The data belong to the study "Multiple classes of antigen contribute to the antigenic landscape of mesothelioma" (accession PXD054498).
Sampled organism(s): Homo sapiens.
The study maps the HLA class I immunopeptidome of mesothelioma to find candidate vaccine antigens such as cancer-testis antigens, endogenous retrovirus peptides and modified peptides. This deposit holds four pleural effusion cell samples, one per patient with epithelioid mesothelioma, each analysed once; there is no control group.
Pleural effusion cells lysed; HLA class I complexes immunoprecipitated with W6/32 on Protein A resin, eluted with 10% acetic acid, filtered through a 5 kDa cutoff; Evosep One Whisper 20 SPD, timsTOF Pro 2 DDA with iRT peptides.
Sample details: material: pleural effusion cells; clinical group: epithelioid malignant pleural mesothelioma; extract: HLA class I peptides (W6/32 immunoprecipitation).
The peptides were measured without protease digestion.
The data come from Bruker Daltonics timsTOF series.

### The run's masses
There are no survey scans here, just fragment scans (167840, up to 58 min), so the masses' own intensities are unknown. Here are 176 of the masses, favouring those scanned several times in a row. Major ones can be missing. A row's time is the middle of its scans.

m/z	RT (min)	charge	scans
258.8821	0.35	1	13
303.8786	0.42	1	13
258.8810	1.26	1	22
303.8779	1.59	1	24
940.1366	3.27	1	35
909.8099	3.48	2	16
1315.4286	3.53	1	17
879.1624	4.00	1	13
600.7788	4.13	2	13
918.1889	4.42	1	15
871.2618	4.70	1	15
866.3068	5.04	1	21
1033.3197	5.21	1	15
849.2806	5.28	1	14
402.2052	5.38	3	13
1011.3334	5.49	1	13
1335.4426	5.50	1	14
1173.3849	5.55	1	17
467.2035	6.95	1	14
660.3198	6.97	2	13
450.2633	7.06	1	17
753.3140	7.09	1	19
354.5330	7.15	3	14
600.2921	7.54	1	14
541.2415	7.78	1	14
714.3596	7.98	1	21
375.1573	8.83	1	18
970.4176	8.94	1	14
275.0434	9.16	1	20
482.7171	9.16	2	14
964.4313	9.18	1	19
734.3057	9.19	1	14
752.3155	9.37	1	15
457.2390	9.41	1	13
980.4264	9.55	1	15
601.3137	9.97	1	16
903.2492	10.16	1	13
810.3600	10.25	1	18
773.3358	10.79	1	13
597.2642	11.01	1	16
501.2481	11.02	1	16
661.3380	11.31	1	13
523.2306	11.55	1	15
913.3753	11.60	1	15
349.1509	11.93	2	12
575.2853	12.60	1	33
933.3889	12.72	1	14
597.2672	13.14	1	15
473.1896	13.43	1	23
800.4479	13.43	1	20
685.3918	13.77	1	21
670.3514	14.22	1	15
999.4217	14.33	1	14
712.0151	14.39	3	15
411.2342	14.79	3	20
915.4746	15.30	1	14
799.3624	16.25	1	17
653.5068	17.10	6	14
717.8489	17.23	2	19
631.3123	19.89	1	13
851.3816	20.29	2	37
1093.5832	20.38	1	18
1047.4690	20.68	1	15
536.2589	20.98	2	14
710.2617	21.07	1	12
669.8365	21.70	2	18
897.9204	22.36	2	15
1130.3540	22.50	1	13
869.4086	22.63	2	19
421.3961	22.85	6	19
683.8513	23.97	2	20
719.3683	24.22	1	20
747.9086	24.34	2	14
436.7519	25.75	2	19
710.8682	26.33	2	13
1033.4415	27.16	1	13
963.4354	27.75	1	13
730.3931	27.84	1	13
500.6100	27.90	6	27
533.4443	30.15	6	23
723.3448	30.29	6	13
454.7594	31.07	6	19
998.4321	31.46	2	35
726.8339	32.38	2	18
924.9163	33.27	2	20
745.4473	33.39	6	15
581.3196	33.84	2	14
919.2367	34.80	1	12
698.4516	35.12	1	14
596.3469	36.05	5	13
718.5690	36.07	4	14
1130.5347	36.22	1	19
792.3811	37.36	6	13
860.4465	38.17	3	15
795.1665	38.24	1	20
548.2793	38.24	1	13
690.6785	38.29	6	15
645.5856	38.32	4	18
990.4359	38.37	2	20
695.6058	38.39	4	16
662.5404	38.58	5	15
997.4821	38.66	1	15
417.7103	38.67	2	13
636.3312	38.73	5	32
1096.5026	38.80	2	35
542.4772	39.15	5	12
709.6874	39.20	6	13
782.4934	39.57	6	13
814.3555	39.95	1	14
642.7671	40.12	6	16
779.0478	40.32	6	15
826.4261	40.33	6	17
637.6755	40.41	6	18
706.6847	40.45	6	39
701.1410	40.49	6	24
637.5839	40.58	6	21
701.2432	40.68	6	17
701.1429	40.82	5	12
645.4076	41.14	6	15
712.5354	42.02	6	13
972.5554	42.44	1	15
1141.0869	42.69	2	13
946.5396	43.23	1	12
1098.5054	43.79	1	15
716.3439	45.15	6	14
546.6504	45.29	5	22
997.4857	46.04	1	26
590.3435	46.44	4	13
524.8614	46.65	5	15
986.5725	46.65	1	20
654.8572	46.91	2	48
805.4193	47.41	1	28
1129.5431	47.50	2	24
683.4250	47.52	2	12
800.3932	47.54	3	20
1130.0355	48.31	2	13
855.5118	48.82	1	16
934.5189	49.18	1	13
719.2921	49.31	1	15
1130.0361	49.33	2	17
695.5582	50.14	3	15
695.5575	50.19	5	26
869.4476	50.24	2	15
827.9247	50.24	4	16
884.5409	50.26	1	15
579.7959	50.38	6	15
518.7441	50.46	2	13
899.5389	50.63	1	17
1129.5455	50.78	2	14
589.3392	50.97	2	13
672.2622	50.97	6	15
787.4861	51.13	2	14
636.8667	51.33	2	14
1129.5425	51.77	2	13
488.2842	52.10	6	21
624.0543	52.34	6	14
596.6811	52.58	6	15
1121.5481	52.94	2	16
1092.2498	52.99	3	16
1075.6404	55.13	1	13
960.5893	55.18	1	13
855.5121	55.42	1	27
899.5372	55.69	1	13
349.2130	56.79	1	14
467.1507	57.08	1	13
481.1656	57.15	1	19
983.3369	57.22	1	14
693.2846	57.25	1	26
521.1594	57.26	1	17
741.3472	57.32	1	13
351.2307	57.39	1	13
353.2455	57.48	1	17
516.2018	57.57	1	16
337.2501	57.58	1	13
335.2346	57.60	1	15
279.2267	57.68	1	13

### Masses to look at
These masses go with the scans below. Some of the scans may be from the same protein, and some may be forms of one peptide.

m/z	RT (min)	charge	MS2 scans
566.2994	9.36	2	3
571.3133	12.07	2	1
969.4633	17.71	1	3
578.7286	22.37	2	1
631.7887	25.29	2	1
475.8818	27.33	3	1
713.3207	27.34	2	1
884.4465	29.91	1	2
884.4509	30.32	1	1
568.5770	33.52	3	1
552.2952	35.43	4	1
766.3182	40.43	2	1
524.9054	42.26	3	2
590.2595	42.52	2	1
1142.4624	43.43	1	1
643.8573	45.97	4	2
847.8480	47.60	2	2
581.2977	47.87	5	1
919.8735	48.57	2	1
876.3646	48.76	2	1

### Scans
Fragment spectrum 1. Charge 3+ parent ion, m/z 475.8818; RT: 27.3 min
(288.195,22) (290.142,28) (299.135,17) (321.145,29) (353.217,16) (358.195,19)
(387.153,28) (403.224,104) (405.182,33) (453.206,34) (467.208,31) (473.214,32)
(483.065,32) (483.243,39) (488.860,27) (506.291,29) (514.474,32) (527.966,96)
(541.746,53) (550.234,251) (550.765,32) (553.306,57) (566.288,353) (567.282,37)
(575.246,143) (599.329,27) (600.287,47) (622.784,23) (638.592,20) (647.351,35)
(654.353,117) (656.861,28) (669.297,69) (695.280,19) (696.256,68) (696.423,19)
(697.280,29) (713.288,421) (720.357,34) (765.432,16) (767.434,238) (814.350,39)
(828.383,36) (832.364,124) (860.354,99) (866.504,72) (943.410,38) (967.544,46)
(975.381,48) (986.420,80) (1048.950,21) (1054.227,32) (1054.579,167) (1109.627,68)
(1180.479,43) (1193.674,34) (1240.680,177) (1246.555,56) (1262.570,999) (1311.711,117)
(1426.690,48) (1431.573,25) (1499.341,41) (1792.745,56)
Identified fragments:
y2 288.20
y3 403.22
y4 566.29
y6 828.38
y7 943.41
y9 1262.57
b5 713.29
b6 860.35
y8-NH3++ 541.75
y9-H2O++ 622.78
b5-H2O 695.28
b5-NH3 696.26
a2 299.14
a6 832.36
internal-RDD 387.15
y4 isotope 567.28
Putative IDs:
- YYRDDFYDRL, probability 0.99
From: RNA-binding protein Raly (RALY, Q9UKM9)

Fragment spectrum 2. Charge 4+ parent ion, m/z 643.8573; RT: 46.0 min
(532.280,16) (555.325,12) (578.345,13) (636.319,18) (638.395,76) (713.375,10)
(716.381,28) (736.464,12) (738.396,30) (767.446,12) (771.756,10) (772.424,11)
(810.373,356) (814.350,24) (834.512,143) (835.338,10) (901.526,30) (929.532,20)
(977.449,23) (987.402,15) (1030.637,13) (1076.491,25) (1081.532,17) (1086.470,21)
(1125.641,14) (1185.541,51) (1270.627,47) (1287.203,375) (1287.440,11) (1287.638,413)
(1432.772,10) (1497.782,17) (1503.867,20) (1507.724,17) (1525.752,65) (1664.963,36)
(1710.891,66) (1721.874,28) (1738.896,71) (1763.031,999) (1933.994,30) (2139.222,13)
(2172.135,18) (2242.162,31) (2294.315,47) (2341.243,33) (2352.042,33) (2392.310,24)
Identified fragments:
y6 638.40
y8 834.51
y10 1030.64
y16 1763.03
y20 2294.32
b6 810.37
b14 1738.90
y21-NH3 2392.31
b12-NH3 1525.75
b14-NH3 1721.87
b19-NH3 2242.16
b20-NH3 2341.24
a14 1710.89
internal-DRLF 532.28
Putative IDs:
- YDRLFDYRGRLSPVPVPRAVPV, probability 0.60
- other, probability 0.40
From: RNA-binding protein Raly (RALY, Q9UKM9), if the peptide is right

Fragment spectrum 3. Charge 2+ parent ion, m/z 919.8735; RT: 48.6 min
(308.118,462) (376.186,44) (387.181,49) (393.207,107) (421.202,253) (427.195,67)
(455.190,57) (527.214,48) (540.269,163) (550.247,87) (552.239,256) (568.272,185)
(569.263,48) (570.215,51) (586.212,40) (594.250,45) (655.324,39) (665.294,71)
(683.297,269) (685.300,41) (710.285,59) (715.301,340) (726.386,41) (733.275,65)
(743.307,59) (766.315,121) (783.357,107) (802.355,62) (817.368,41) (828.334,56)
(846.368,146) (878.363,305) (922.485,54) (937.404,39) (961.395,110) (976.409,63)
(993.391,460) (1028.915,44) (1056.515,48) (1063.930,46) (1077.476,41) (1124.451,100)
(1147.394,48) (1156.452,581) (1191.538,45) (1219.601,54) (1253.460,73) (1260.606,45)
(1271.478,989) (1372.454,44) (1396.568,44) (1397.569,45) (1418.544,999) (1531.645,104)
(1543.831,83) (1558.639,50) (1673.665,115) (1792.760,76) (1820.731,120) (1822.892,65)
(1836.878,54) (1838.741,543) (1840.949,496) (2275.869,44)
Identified fragments:
y4 552.24
y5 715.30
y6 878.36
y7 993.39
y8 1156.45
y9 1271.48
y10 1418.54
y11 1531.65
y11++ 766.32
b3 308.12
b4 421.20
b5 568.27
b6 683.30
b7 846.37
b8 961.40
b9 1124.45
b12 1558.64
b13 1673.67
y8-NH3++ 570.22
y9-H2O 1253.46
b6-H2O 665.29
a4 393.21
precursor 1838.74
internal-IFD 376.19
Putative IDs:
- SGYIFDYDYYRDDF, probability 0.99
From: RNA-binding protein Raly (RALY, Q9UKM9)

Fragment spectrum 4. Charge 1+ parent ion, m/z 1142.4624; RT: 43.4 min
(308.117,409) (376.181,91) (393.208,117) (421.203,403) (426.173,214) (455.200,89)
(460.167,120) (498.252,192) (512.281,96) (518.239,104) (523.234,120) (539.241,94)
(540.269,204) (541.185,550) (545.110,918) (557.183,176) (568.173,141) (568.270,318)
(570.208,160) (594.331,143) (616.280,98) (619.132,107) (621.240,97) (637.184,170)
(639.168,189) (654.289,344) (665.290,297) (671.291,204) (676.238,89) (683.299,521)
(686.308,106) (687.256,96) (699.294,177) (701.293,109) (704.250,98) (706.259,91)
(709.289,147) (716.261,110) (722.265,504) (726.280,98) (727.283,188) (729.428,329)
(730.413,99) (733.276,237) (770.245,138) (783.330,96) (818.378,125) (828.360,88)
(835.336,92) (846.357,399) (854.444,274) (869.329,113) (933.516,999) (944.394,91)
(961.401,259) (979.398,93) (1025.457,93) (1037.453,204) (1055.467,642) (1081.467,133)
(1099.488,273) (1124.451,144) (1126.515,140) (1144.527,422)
Against scan 3, the neutral mass is about 696.28 Da lighter. Shared peaks include scan 3's b3, b4, b5, b6, b7 and b8. Shifted by that mass: scan 3's y8 to 460.17 (y3 here), y10 to 722.27 (y5 here).
Identified fragments:
y3 460.17
y5 722.27
y6 835.34
b3 308.12
b4 421.20
b5 568.27
b6 683.30
b7 846.36
b8 961.40
y4-H2O 557.18
y5-H2O 704.25
b6-H2O 665.29
b7-H2O 828.36
a4 393.21
a5 540.27
precursor-H2O 1124.45
internal-IFD 376.18
internal-YIFD 539.24
internal-FDYD 541.19
Putative IDs:
- SGYIFDYDY, probability 0.99
From: RNA-binding protein Raly (RALY, Q9UKM9)

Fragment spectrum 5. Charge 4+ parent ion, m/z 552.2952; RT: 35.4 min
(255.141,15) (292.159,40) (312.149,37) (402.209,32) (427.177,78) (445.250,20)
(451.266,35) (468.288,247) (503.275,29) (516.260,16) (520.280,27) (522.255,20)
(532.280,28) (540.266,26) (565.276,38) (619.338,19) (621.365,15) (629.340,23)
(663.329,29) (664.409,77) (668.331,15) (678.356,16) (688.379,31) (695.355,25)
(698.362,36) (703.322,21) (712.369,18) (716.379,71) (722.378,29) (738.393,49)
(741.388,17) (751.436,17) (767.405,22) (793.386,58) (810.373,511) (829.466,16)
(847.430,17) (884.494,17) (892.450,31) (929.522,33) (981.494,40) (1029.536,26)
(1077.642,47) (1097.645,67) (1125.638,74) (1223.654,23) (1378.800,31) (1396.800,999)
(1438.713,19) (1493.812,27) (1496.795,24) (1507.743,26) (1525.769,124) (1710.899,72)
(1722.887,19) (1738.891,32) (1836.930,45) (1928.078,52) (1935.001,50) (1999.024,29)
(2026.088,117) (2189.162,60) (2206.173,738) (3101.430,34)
Identified fragments:
y4 468.29
y6 664.41
y7 751.44
y10 1077.64
y12 1396.80
y16 1928.08
b5 695.36
b6 810.37
b8++ 565.28
b14 1738.89
b16 1935.00
y2-NH3 255.14
y4-NH3 451.27
y12-H2O 1378.80
y13-H2O 1493.81
y17-NH3 2026.09
b11-NH3 1438.71
a14 1710.90
precursor 2206.17
internal-DRLF 532.28
Putative IDs:
- YDRLFDYRGRLSPVPVPR, probability 0.90
From: RNA-binding protein Raly (RALY, Q9UKM9)

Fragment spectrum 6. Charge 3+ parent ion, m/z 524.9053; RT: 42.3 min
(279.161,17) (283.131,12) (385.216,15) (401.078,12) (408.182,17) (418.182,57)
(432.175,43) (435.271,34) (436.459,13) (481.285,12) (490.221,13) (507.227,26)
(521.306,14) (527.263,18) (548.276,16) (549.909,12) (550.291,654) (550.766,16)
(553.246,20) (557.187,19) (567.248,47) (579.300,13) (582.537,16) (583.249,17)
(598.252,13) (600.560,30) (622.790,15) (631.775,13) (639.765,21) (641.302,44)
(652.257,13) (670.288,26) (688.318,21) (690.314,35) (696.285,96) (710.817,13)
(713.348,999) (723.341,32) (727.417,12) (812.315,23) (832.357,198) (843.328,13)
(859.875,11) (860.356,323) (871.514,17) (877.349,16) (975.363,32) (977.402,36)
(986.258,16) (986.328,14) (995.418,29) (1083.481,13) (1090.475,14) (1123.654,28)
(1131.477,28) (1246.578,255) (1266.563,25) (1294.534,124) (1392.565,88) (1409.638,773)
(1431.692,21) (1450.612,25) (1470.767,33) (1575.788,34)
Relative to scan 1, this peptide measures about 147.07 Da heavier. The peaks in common include that scan's b6. Shifted by that mass: scan 1's y2 to 435.27 (y3 here), y3 to 550.29 (y4 here), y4 to 713.35 (y5 here), y7 to 1090.48 (y8 here), y9 to 1409.64 (y10 here).
Identified fragments:
y2 279.16
y3 435.27
y4 550.29
y5 713.35
y8 1090.48
y9 1246.58
y10 1409.64
b4 598.25
b6 860.36
b9 1294.53
y10-NH3 1392.57
b6-NH3 843.33
a6 832.36
internal-DRL 385.22
internal-YDRL 548.28
Putative IDs:
- YYRDDFYDRLF, probability 0.99
From: RNA-binding protein Raly (RALY, Q9UKM9)

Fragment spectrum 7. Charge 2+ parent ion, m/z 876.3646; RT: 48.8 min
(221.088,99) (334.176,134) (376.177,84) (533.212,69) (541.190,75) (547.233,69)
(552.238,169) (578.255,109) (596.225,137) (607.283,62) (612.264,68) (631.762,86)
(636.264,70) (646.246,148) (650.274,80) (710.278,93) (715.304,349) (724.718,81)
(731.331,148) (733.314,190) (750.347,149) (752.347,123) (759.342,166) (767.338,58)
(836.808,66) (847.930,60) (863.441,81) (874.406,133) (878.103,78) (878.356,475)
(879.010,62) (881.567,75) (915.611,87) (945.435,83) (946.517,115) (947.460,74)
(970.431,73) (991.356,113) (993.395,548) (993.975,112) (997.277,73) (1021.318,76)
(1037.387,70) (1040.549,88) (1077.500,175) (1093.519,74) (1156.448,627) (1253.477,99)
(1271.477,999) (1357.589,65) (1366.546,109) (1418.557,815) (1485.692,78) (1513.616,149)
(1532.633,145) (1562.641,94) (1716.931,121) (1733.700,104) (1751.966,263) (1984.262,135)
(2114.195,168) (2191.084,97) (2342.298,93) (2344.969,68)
Against scan 3, this peptide measures about 87.02 Da lighter. Recurring here: that scan's y4, y5, y6, y7, y8, y9 and y10. Shifted by that mass: that scan's b4 to 334.18 (b3 here), b7 to 759.34 (b6 here).
Identified fragments:
y4 552.24
y5 715.30
y6 878.36
y7 993.40
y8 1156.45
y9 1271.48
y9++ 636.26
y10 1418.56
b2 221.09
b3 334.18
b6 759.34
b8 1037.39
y9-H2O 1253.48
y11-H2O 1513.62
b5-H2O 578.26
a6 731.33
internal-FDYD 541.19
Putative IDs:
- GYIFDYDYYRDDF, probability 0.99
From: RNA-binding protein Raly (RALY, Q9UKM9)

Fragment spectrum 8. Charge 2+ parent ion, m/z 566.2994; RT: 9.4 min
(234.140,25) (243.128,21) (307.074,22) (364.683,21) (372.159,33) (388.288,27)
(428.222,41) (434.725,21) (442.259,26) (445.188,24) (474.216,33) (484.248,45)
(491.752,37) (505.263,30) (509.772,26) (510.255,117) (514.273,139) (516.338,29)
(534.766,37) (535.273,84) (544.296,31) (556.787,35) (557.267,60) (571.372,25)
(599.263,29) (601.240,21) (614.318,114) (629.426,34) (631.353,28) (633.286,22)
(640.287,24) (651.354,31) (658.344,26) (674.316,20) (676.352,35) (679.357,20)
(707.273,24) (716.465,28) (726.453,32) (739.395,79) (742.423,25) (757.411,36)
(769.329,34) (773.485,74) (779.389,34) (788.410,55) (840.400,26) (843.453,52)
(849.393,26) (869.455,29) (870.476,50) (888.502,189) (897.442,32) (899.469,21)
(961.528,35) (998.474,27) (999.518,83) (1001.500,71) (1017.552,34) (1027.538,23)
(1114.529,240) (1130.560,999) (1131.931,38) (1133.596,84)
Identified fragments:
y3 388.29
y4 516.34
y5 629.43
y6 716.47
y7 773.49
y8 888.50
y9 1017.55
y8-H2O 870.48
y9-H2O 999.52
b9-H2O++ 491.75
Putative IDs:
- NEDGSLQKKL, probability 0.99
From: Heme-binding protein 1 (HEBP1, Q9NRV9)

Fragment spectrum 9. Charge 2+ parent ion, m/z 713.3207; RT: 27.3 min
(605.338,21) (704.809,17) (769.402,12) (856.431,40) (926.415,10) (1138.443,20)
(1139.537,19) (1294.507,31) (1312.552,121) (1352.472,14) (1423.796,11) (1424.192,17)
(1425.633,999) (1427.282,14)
Identified fragments:
b8 1138.44
b9 1294.51
y7-NH3 926.42
precursor-NH3++ 704.81
precursor 1425.63
Putative IDs:
- YYRDDFYDRL, probability 0.60
- other, probability 0.40
From: RNA-binding protein Raly (RALY, Q9UKM9), if the peptide is right

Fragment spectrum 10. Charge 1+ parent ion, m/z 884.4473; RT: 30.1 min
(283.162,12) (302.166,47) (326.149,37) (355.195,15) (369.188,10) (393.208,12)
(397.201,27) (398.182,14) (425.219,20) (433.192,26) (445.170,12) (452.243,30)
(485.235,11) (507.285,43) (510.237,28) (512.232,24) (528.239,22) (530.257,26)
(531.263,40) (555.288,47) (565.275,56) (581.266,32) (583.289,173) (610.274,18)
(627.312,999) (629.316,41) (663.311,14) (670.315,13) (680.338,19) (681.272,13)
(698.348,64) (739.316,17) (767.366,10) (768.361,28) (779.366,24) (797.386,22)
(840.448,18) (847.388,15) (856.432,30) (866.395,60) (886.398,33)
Identified fragments:
y3 302.17
y5 530.26
y6 627.31
y7 698.35
b4 355.20
b5 452.24
b6 583.29
b7 680.34
b8 767.37
b6-H2O 565.28
a6 555.29
internal-PPM 326.15
internal-PPMPS 510.24
Putative IDs:
- VSAPPMPSV, probability 0.99
From: mRNA (2'-O-methyladenosine-N(6)-)-methyltransferase (PCIF1, Q9H4Z3)

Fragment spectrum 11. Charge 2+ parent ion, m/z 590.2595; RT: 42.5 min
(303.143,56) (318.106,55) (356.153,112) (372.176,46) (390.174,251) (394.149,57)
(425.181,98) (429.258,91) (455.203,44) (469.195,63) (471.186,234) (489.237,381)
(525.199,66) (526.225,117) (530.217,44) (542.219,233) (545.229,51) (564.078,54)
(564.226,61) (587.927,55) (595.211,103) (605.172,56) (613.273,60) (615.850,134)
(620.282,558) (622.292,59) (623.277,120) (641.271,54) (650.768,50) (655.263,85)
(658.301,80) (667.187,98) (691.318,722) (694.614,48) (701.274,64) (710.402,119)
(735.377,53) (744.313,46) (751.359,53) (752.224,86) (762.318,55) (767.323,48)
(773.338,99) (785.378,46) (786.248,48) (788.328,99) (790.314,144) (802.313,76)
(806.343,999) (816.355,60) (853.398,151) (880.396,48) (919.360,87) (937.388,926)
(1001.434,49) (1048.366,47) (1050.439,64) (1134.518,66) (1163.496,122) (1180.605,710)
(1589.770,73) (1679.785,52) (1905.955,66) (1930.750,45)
Identified fragments:
y2 303.14
y3 390.17
y4 489.24
y5 620.28
y6 691.32
y7 806.34
y8 937.39
y8++ 469.20
y7-H2O 788.33
b4-H2O 471.19
b5-H2O 542.22
internal-MDA 318.11
internal-MVSH 455.20
Putative IDs:
- ELMDAMVSHF, probability 0.99
From: mRNA (2'-O-methyladenosine-N(6)-)-methyltransferase (PCIF1, Q9H4Z3)

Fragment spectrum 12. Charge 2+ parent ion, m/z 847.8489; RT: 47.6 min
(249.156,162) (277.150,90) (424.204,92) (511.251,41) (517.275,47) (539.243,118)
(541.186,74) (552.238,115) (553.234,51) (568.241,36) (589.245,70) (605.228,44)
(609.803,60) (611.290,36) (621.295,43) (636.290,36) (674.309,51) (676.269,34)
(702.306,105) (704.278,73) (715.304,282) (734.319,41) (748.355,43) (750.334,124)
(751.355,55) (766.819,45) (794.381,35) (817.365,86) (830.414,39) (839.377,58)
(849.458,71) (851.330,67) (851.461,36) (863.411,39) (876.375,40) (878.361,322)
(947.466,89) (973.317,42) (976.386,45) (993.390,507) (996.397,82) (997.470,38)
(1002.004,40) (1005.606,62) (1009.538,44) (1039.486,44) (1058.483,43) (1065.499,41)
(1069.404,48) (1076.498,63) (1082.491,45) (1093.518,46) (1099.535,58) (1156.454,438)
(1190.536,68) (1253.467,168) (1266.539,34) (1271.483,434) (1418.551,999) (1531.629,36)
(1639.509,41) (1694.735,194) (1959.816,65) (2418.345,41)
Relative to scan 7, this peptide measures about 57.03 Da lighter. Shared peaks include scan 7's y4, y5, y6, y7, y8, y9 and y10. Moved by the same mass: scan 7's b3 to 277.15 (b2 here), b6 to 702.31 (b5 here).
Identified fragments:
y4 552.24
y5 715.30
y6 878.36
y7 993.39
y8 1156.45
y9 1271.48
y10 1418.55
y11 1531.63
b2 277.15
b4 539.24
b5 702.31
y9-H2O 1253.47
a2 249.16
a4 511.25
a5 674.31
internal-FDYD 541.19
internal-YDYY 605.23
y4 isotope 553.23
Putative IDs:
- YIFDYDYYRDDF, probability 0.99
From: RNA-binding protein Raly (RALY, Q9UKM9)

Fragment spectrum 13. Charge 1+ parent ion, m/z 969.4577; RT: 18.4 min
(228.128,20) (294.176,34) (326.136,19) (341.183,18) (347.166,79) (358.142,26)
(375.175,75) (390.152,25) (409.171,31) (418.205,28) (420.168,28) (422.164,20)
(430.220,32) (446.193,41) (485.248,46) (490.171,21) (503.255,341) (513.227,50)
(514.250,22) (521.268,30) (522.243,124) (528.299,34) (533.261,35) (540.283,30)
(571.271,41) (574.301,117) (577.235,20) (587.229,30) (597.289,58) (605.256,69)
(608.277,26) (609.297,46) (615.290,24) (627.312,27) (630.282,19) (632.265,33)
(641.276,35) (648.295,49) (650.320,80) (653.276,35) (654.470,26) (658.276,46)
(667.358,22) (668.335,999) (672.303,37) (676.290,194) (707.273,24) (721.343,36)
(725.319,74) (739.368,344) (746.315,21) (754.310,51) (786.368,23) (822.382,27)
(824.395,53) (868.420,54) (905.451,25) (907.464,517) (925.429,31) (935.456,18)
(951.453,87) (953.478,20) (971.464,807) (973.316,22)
Identified fragments:
y2 294.18
y4 514.25
y5 571.27
y6 668.34
y7 739.37
y8 868.42
b6 513.23
b7 676.29
b7-H2O 658.28
b8-H2O 786.37
a7 648.30
precursor-H2O 951.45
internal-PGGYK 503.26
Putative IDs:
- TEAPGGYKF, probability 0.99
From: Glyoxalase domain-containing protein 4 (GLOD4, Q9HC38)

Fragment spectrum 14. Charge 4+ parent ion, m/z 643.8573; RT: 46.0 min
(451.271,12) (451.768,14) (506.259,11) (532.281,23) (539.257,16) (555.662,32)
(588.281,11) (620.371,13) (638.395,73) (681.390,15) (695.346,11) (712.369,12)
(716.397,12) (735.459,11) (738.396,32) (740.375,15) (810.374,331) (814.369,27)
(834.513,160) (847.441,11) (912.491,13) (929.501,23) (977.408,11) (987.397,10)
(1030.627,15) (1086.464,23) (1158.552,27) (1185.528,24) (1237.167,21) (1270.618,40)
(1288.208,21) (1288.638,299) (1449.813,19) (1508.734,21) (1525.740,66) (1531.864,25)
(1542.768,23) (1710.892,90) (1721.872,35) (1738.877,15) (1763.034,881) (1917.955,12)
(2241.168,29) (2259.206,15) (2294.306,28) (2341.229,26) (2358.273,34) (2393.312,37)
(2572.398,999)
Relative to scan 5, this peptide measures about 366.25 Da heavier. Shared peaks include that scan's b5, b6 and b14. Moved by the same mass: that scan's y12 to 1763.03 (y16 here), y16 to 2294.31 (y20 here).
Identified fragments:
y6 638.40
y8 834.51
y10 1030.63
y16 1763.03
y20 2294.31
b5 695.35
b6 810.37
b12 1542.77
b14 1738.88
b19 2259.21
b20 2358.27
b12-NH3 1525.74
b14-NH3 1721.87
b19-H2O 2241.17
b20-NH3 2341.23
a14 1710.89
precursor 2572.40
internal-DRLF 532.28
Putative IDs:
- YDRLFDYRGRLSPVPVPRAVPV, probability 0.90
From: RNA-binding protein Raly (RALY, Q9UKM9)

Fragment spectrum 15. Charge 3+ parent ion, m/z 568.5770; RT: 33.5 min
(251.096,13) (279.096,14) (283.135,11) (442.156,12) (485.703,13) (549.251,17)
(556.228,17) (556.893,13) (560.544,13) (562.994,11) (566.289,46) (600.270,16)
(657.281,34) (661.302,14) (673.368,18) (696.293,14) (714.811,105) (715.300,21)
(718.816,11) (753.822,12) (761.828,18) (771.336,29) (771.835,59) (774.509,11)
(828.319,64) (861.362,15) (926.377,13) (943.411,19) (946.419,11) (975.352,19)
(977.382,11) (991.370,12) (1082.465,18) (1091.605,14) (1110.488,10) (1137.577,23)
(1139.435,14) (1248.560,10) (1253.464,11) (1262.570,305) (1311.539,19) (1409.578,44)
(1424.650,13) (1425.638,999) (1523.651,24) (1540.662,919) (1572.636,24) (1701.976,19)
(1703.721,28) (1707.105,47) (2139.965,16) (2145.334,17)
Relative to scan 1, this peptide measures about 278.09 Da heavier. Recurring here: scan 1's y4, y7 and y9. Moved by the same mass: scan 1's b5 to 991.37 (b7 here).
Identified fragments:
y4 566.29
y7 943.41
y9 1262.57
y10 1425.64
y11 1540.66
b2 279.10
b3 442.16
b7 991.37
b11 1572.64
y7-NH3 926.38
y11-NH3 1523.65
y11-H2O++ 761.83
precursor 1703.72
Putative IDs:
- YDYYRDDFYDRL, probability 0.99
From: RNA-binding protein Raly (RALY, Q9UKM9)

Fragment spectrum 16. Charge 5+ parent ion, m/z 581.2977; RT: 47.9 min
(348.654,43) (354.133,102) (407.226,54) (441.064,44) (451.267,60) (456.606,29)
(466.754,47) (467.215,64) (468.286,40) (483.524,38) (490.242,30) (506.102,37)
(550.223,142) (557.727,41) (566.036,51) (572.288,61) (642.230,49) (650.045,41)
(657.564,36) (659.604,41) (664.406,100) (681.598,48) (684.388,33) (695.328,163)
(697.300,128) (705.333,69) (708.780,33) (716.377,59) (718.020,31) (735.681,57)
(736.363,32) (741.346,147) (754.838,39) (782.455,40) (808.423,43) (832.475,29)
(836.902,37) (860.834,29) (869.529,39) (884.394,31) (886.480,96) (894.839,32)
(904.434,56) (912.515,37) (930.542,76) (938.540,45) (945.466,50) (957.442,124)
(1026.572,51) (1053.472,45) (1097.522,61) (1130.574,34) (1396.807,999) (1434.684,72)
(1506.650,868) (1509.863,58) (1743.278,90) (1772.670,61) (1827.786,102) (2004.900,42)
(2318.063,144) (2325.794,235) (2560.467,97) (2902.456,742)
Relative to scan 5, the neutral mass is about 696.30 Da heavier. The peaks in common include that scan's y4, y6 and y12. Shifted by that mass: that scan's b6 to 1506.65 (b11 here).
Identified fragments:
y4 468.29
y6 664.41
y12 1396.81
y15++ 886.48
b4 550.22
b5 697.30
b11 1506.65
b16+++ 718.02
y4-NH3 451.27
b8-NH3++ 557.73
b18-H2O 2318.06
precursor 2902.46
Putative IDs:
- YRDDFYDRLFDYRGRLSPVPVPR, probability 0.90
From: RNA-binding protein Raly (RALY, Q9UKM9)

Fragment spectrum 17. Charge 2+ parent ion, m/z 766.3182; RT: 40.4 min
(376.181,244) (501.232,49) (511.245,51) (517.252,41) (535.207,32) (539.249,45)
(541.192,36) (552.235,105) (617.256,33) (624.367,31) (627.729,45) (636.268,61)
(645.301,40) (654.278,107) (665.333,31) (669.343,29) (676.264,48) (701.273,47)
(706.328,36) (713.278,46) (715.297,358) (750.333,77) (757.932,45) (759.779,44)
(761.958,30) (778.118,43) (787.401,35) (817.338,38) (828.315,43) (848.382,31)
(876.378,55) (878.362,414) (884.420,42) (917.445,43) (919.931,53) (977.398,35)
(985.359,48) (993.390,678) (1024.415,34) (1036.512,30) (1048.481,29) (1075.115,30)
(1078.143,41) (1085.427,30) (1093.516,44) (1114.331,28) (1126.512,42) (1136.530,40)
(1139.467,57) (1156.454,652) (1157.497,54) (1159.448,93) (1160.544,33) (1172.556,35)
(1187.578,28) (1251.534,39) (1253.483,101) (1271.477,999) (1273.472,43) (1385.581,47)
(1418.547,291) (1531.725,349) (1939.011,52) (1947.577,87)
Against scan 12, this peptide measures about 163.06 Da lighter. Recurring here: scan 12's y4, y5, y6, y7, y8, y9 and y10. Moved by the same mass: that scan's b4 to 376.18 (b3 here), b5 to 539.25 (b4 here).
Identified fragments:
y4 552.24
y5 715.30
y6 878.36
y7 993.39
y8 1156.45
y9 1271.48
y10 1418.55
b3 376.18
b4 539.25
b5 654.28
b6 817.34
b9 1251.53
y4-NH3 535.21
y9-H2O 1253.48
y9-NH3++ 627.73
y10-NH3++ 701.27
b9-H2O++ 617.26
a4 511.25
internal-FDYD 541.19
Putative IDs:
- IFDYDYYRDDF, probability 0.99
From: RNA-binding protein Raly (RALY, Q9UKM9)

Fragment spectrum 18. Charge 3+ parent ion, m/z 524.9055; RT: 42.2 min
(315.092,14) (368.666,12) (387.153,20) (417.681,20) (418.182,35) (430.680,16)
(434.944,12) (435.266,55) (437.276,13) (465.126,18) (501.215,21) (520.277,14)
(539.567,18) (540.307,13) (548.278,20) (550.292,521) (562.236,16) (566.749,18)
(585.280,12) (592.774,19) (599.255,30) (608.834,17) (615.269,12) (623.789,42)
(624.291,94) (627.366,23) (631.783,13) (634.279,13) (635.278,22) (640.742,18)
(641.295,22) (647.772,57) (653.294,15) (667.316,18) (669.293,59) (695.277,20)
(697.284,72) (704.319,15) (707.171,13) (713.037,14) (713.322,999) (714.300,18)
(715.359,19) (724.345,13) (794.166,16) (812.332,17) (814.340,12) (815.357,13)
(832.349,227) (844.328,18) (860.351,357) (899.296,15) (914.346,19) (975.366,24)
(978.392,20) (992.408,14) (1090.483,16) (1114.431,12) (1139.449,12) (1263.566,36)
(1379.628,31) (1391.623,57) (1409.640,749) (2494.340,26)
Same precursor as scan 6 and at about the same time. The peaks in common include that scan's b6, y3, y4, y8 and y10.
Identified fragments:
y3 435.27
y4 550.29
y8 1090.48
y9++ 623.79
y10 1409.64
b6 860.35
b6++ 430.68
b9++ 647.77
b10++ 704.32
y9-NH3++ 615.27
y10-H2O 1391.62
b5-H2O 695.28
a6 832.35
internal-RDD 387.15
internal-YDRL 548.28
Putative IDs:
- YYRDDFYDRLF, probability 0.99
From: RNA-binding protein Raly (RALY, Q9UKM9)

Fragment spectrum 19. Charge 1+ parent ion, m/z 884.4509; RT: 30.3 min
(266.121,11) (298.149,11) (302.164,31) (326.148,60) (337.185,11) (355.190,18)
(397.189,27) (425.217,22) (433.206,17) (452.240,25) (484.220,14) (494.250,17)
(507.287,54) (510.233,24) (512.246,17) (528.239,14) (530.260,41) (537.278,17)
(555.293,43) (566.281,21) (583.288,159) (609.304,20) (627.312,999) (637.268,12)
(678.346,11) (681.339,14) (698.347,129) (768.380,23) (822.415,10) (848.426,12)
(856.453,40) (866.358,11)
The same precursor as scan 10 and at about the same time. Shared peaks include that scan's b4, b5, b6, y3, y5, y6 and y7.
Identified fragments:
y3 302.16
y4 433.21
y5 530.26
y6 627.31
y7 698.35
b4 355.19
b5 452.24
b6 583.29
y5-H2O 512.25
y6-H2O 609.30
b4-H2O 337.19
a6 555.29
internal-PPM 326.15
internal-APPM 397.19
internal-PPMPS 510.23
Putative IDs:
- VSAPPMPSV, probability 0.98
From: mRNA (2'-O-methyladenosine-N(6)-)-methyltransferase (PCIF1, Q9H4Z3)

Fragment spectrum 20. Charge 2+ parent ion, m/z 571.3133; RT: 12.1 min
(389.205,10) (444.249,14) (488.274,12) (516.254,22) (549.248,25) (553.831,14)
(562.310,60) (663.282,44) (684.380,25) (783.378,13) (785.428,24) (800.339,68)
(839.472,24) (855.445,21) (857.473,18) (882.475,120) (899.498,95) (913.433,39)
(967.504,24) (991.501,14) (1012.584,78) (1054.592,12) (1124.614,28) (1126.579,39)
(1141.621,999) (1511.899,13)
Identified fragments:
y4 488.27
y8 899.50
y9 1012.58
b7 783.38
b9 967.50
y6-NH3 684.38
y7-NH3 785.43
y8-NH3 882.48
precursor-H2O++ 562.31
precursor 1141.62
Putative IDs:
- EIPTGREALR, probability 0.98
From: ABI gene family member 3 (ABI3, Q9P2A4)

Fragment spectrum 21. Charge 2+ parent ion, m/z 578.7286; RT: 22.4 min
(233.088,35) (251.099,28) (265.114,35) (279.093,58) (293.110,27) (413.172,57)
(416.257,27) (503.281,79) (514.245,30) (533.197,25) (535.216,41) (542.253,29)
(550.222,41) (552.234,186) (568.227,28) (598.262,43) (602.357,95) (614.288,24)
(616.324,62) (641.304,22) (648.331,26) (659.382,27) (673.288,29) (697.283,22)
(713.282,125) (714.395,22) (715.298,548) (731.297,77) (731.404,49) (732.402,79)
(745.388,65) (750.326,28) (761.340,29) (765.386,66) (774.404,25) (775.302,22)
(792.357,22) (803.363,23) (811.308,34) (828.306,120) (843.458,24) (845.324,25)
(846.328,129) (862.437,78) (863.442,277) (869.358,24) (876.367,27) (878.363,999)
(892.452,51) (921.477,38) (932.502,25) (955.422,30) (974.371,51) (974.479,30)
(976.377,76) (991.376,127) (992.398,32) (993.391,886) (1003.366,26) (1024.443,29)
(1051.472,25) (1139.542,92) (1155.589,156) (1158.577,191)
Against scan 17, the neutral mass is about 375.18 Da lighter. The peaks in common include that scan's y4, y5, y6 and y7. Moved by the same mass: scan 17's b5 to 279.09 (b2 here), b9 to 876.37 (b6 here).
Identified fragments:
y4 552.23
y5 715.30
y6 878.36
y7 993.39
b2 279.09
b5 761.34
b6 876.37
b7 991.38
y4-NH3 535.22
y5-H2O 697.28
y7-NH3 976.38
b7-NH3 974.37
a2 251.10
internal-YRDD 550.22
internal-DYYR 598.26
Putative IDs:
- YDYYRDDF, probability 0.99
From: RNA-binding protein Raly (RALY, Q9UKM9) (or a close relative)
Probable second peptide in the scan: YEMEVSQRL [z=2] - b2 293.11, y3 416.26, y5 602.36, y6 731.40, y7 862.44

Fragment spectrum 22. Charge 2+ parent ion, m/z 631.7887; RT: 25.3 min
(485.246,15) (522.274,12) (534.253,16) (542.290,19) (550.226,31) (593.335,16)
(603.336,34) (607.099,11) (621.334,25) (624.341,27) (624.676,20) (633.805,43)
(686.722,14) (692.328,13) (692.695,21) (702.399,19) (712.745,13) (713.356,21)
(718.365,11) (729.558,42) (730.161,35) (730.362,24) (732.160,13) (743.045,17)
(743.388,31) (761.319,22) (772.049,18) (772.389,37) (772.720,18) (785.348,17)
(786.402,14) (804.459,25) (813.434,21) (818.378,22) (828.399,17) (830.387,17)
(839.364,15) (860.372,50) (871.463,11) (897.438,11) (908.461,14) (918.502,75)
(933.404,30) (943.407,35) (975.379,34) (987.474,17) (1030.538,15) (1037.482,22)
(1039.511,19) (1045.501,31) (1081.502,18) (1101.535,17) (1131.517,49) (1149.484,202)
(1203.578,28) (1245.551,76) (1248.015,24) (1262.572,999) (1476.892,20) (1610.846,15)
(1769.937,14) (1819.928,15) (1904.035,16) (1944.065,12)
Relative to scan 1, the neutral mass is about 163.06 Da lighter. Shared peaks include that scan's y6 and y7. Shifted by that mass: that scan's b5 to 550.23 (b4 here).
Identified fragments:
y5 713.36
y6 828.40
y7 943.41
b4 550.23
b6 860.37
b7 975.38
b8 1131.52
y8-H2O 1081.50
precursor 1262.57
Putative IDs:
- YRDDFYDRL, probability 0.90
From: RNA-binding protein Raly (RALY, Q9UKM9)

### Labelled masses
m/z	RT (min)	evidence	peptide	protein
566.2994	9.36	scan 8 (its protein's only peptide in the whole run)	NEDGSLQKKL	HEBP1 (rests on one peptide)
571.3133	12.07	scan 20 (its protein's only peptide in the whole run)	EIPTGREALR	ABI3 (rests on one peptide)
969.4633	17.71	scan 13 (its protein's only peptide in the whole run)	TEAPGGYKF	GLOD4 (rests on one peptide)
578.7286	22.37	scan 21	YDYYRDDF	RALY (or a close relative)
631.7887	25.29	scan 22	YRDDFYDRL	RALY
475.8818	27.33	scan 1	YYRDDFYDRL	RALY
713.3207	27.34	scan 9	YYRDDFYDRL (uncertain)	RALY, if the peptide is right
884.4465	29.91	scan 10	VSAPPMPSV	PCIF1
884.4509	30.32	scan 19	VSAPPMPSV	PCIF1
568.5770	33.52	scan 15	YDYYRDDFYDRL	RALY
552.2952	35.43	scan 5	YDRLFDYRGRLSPVPVPR	RALY
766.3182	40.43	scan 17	IFDYDYYRDDF	RALY
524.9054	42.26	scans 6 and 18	YYRDDFYDRLF	RALY
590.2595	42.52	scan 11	ELMDAMVSHF	PCIF1
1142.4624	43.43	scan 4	SGYIFDYDY	RALY
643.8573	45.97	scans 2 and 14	YDRLFDYRGRLSPVPVPRAVPV	RALY
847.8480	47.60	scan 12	YIFDYDYYRDDF	RALY
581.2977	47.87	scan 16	YRDDFYDRLFDYRGRLSPVPVPR	RALY
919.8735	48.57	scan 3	SGYIFDYDYYRDDF	RALY
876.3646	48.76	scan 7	GYIFDYDYYRDDF	RALY

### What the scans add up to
- Scans 1, 3, 4, 5, 6, 7, 12, 14, 15, 16, 17, 18, 21 and 22: 13 peptides of RNA-binding protein Raly (RALY, Q9UKM9). These scans cover residues 110-145 of its 306 residues. 1 of the peptides could also come from a close relative. Scans 2 and 9 may belong here too.
- Scans 10, 11 and 19: 2 peptides of mRNA (2'-O-methyladenosine-N(6)-)-methyltransferase (PCIF1, Q9H4Z3). These scans cover residues 411-419 and 559-568 of its 704 residues.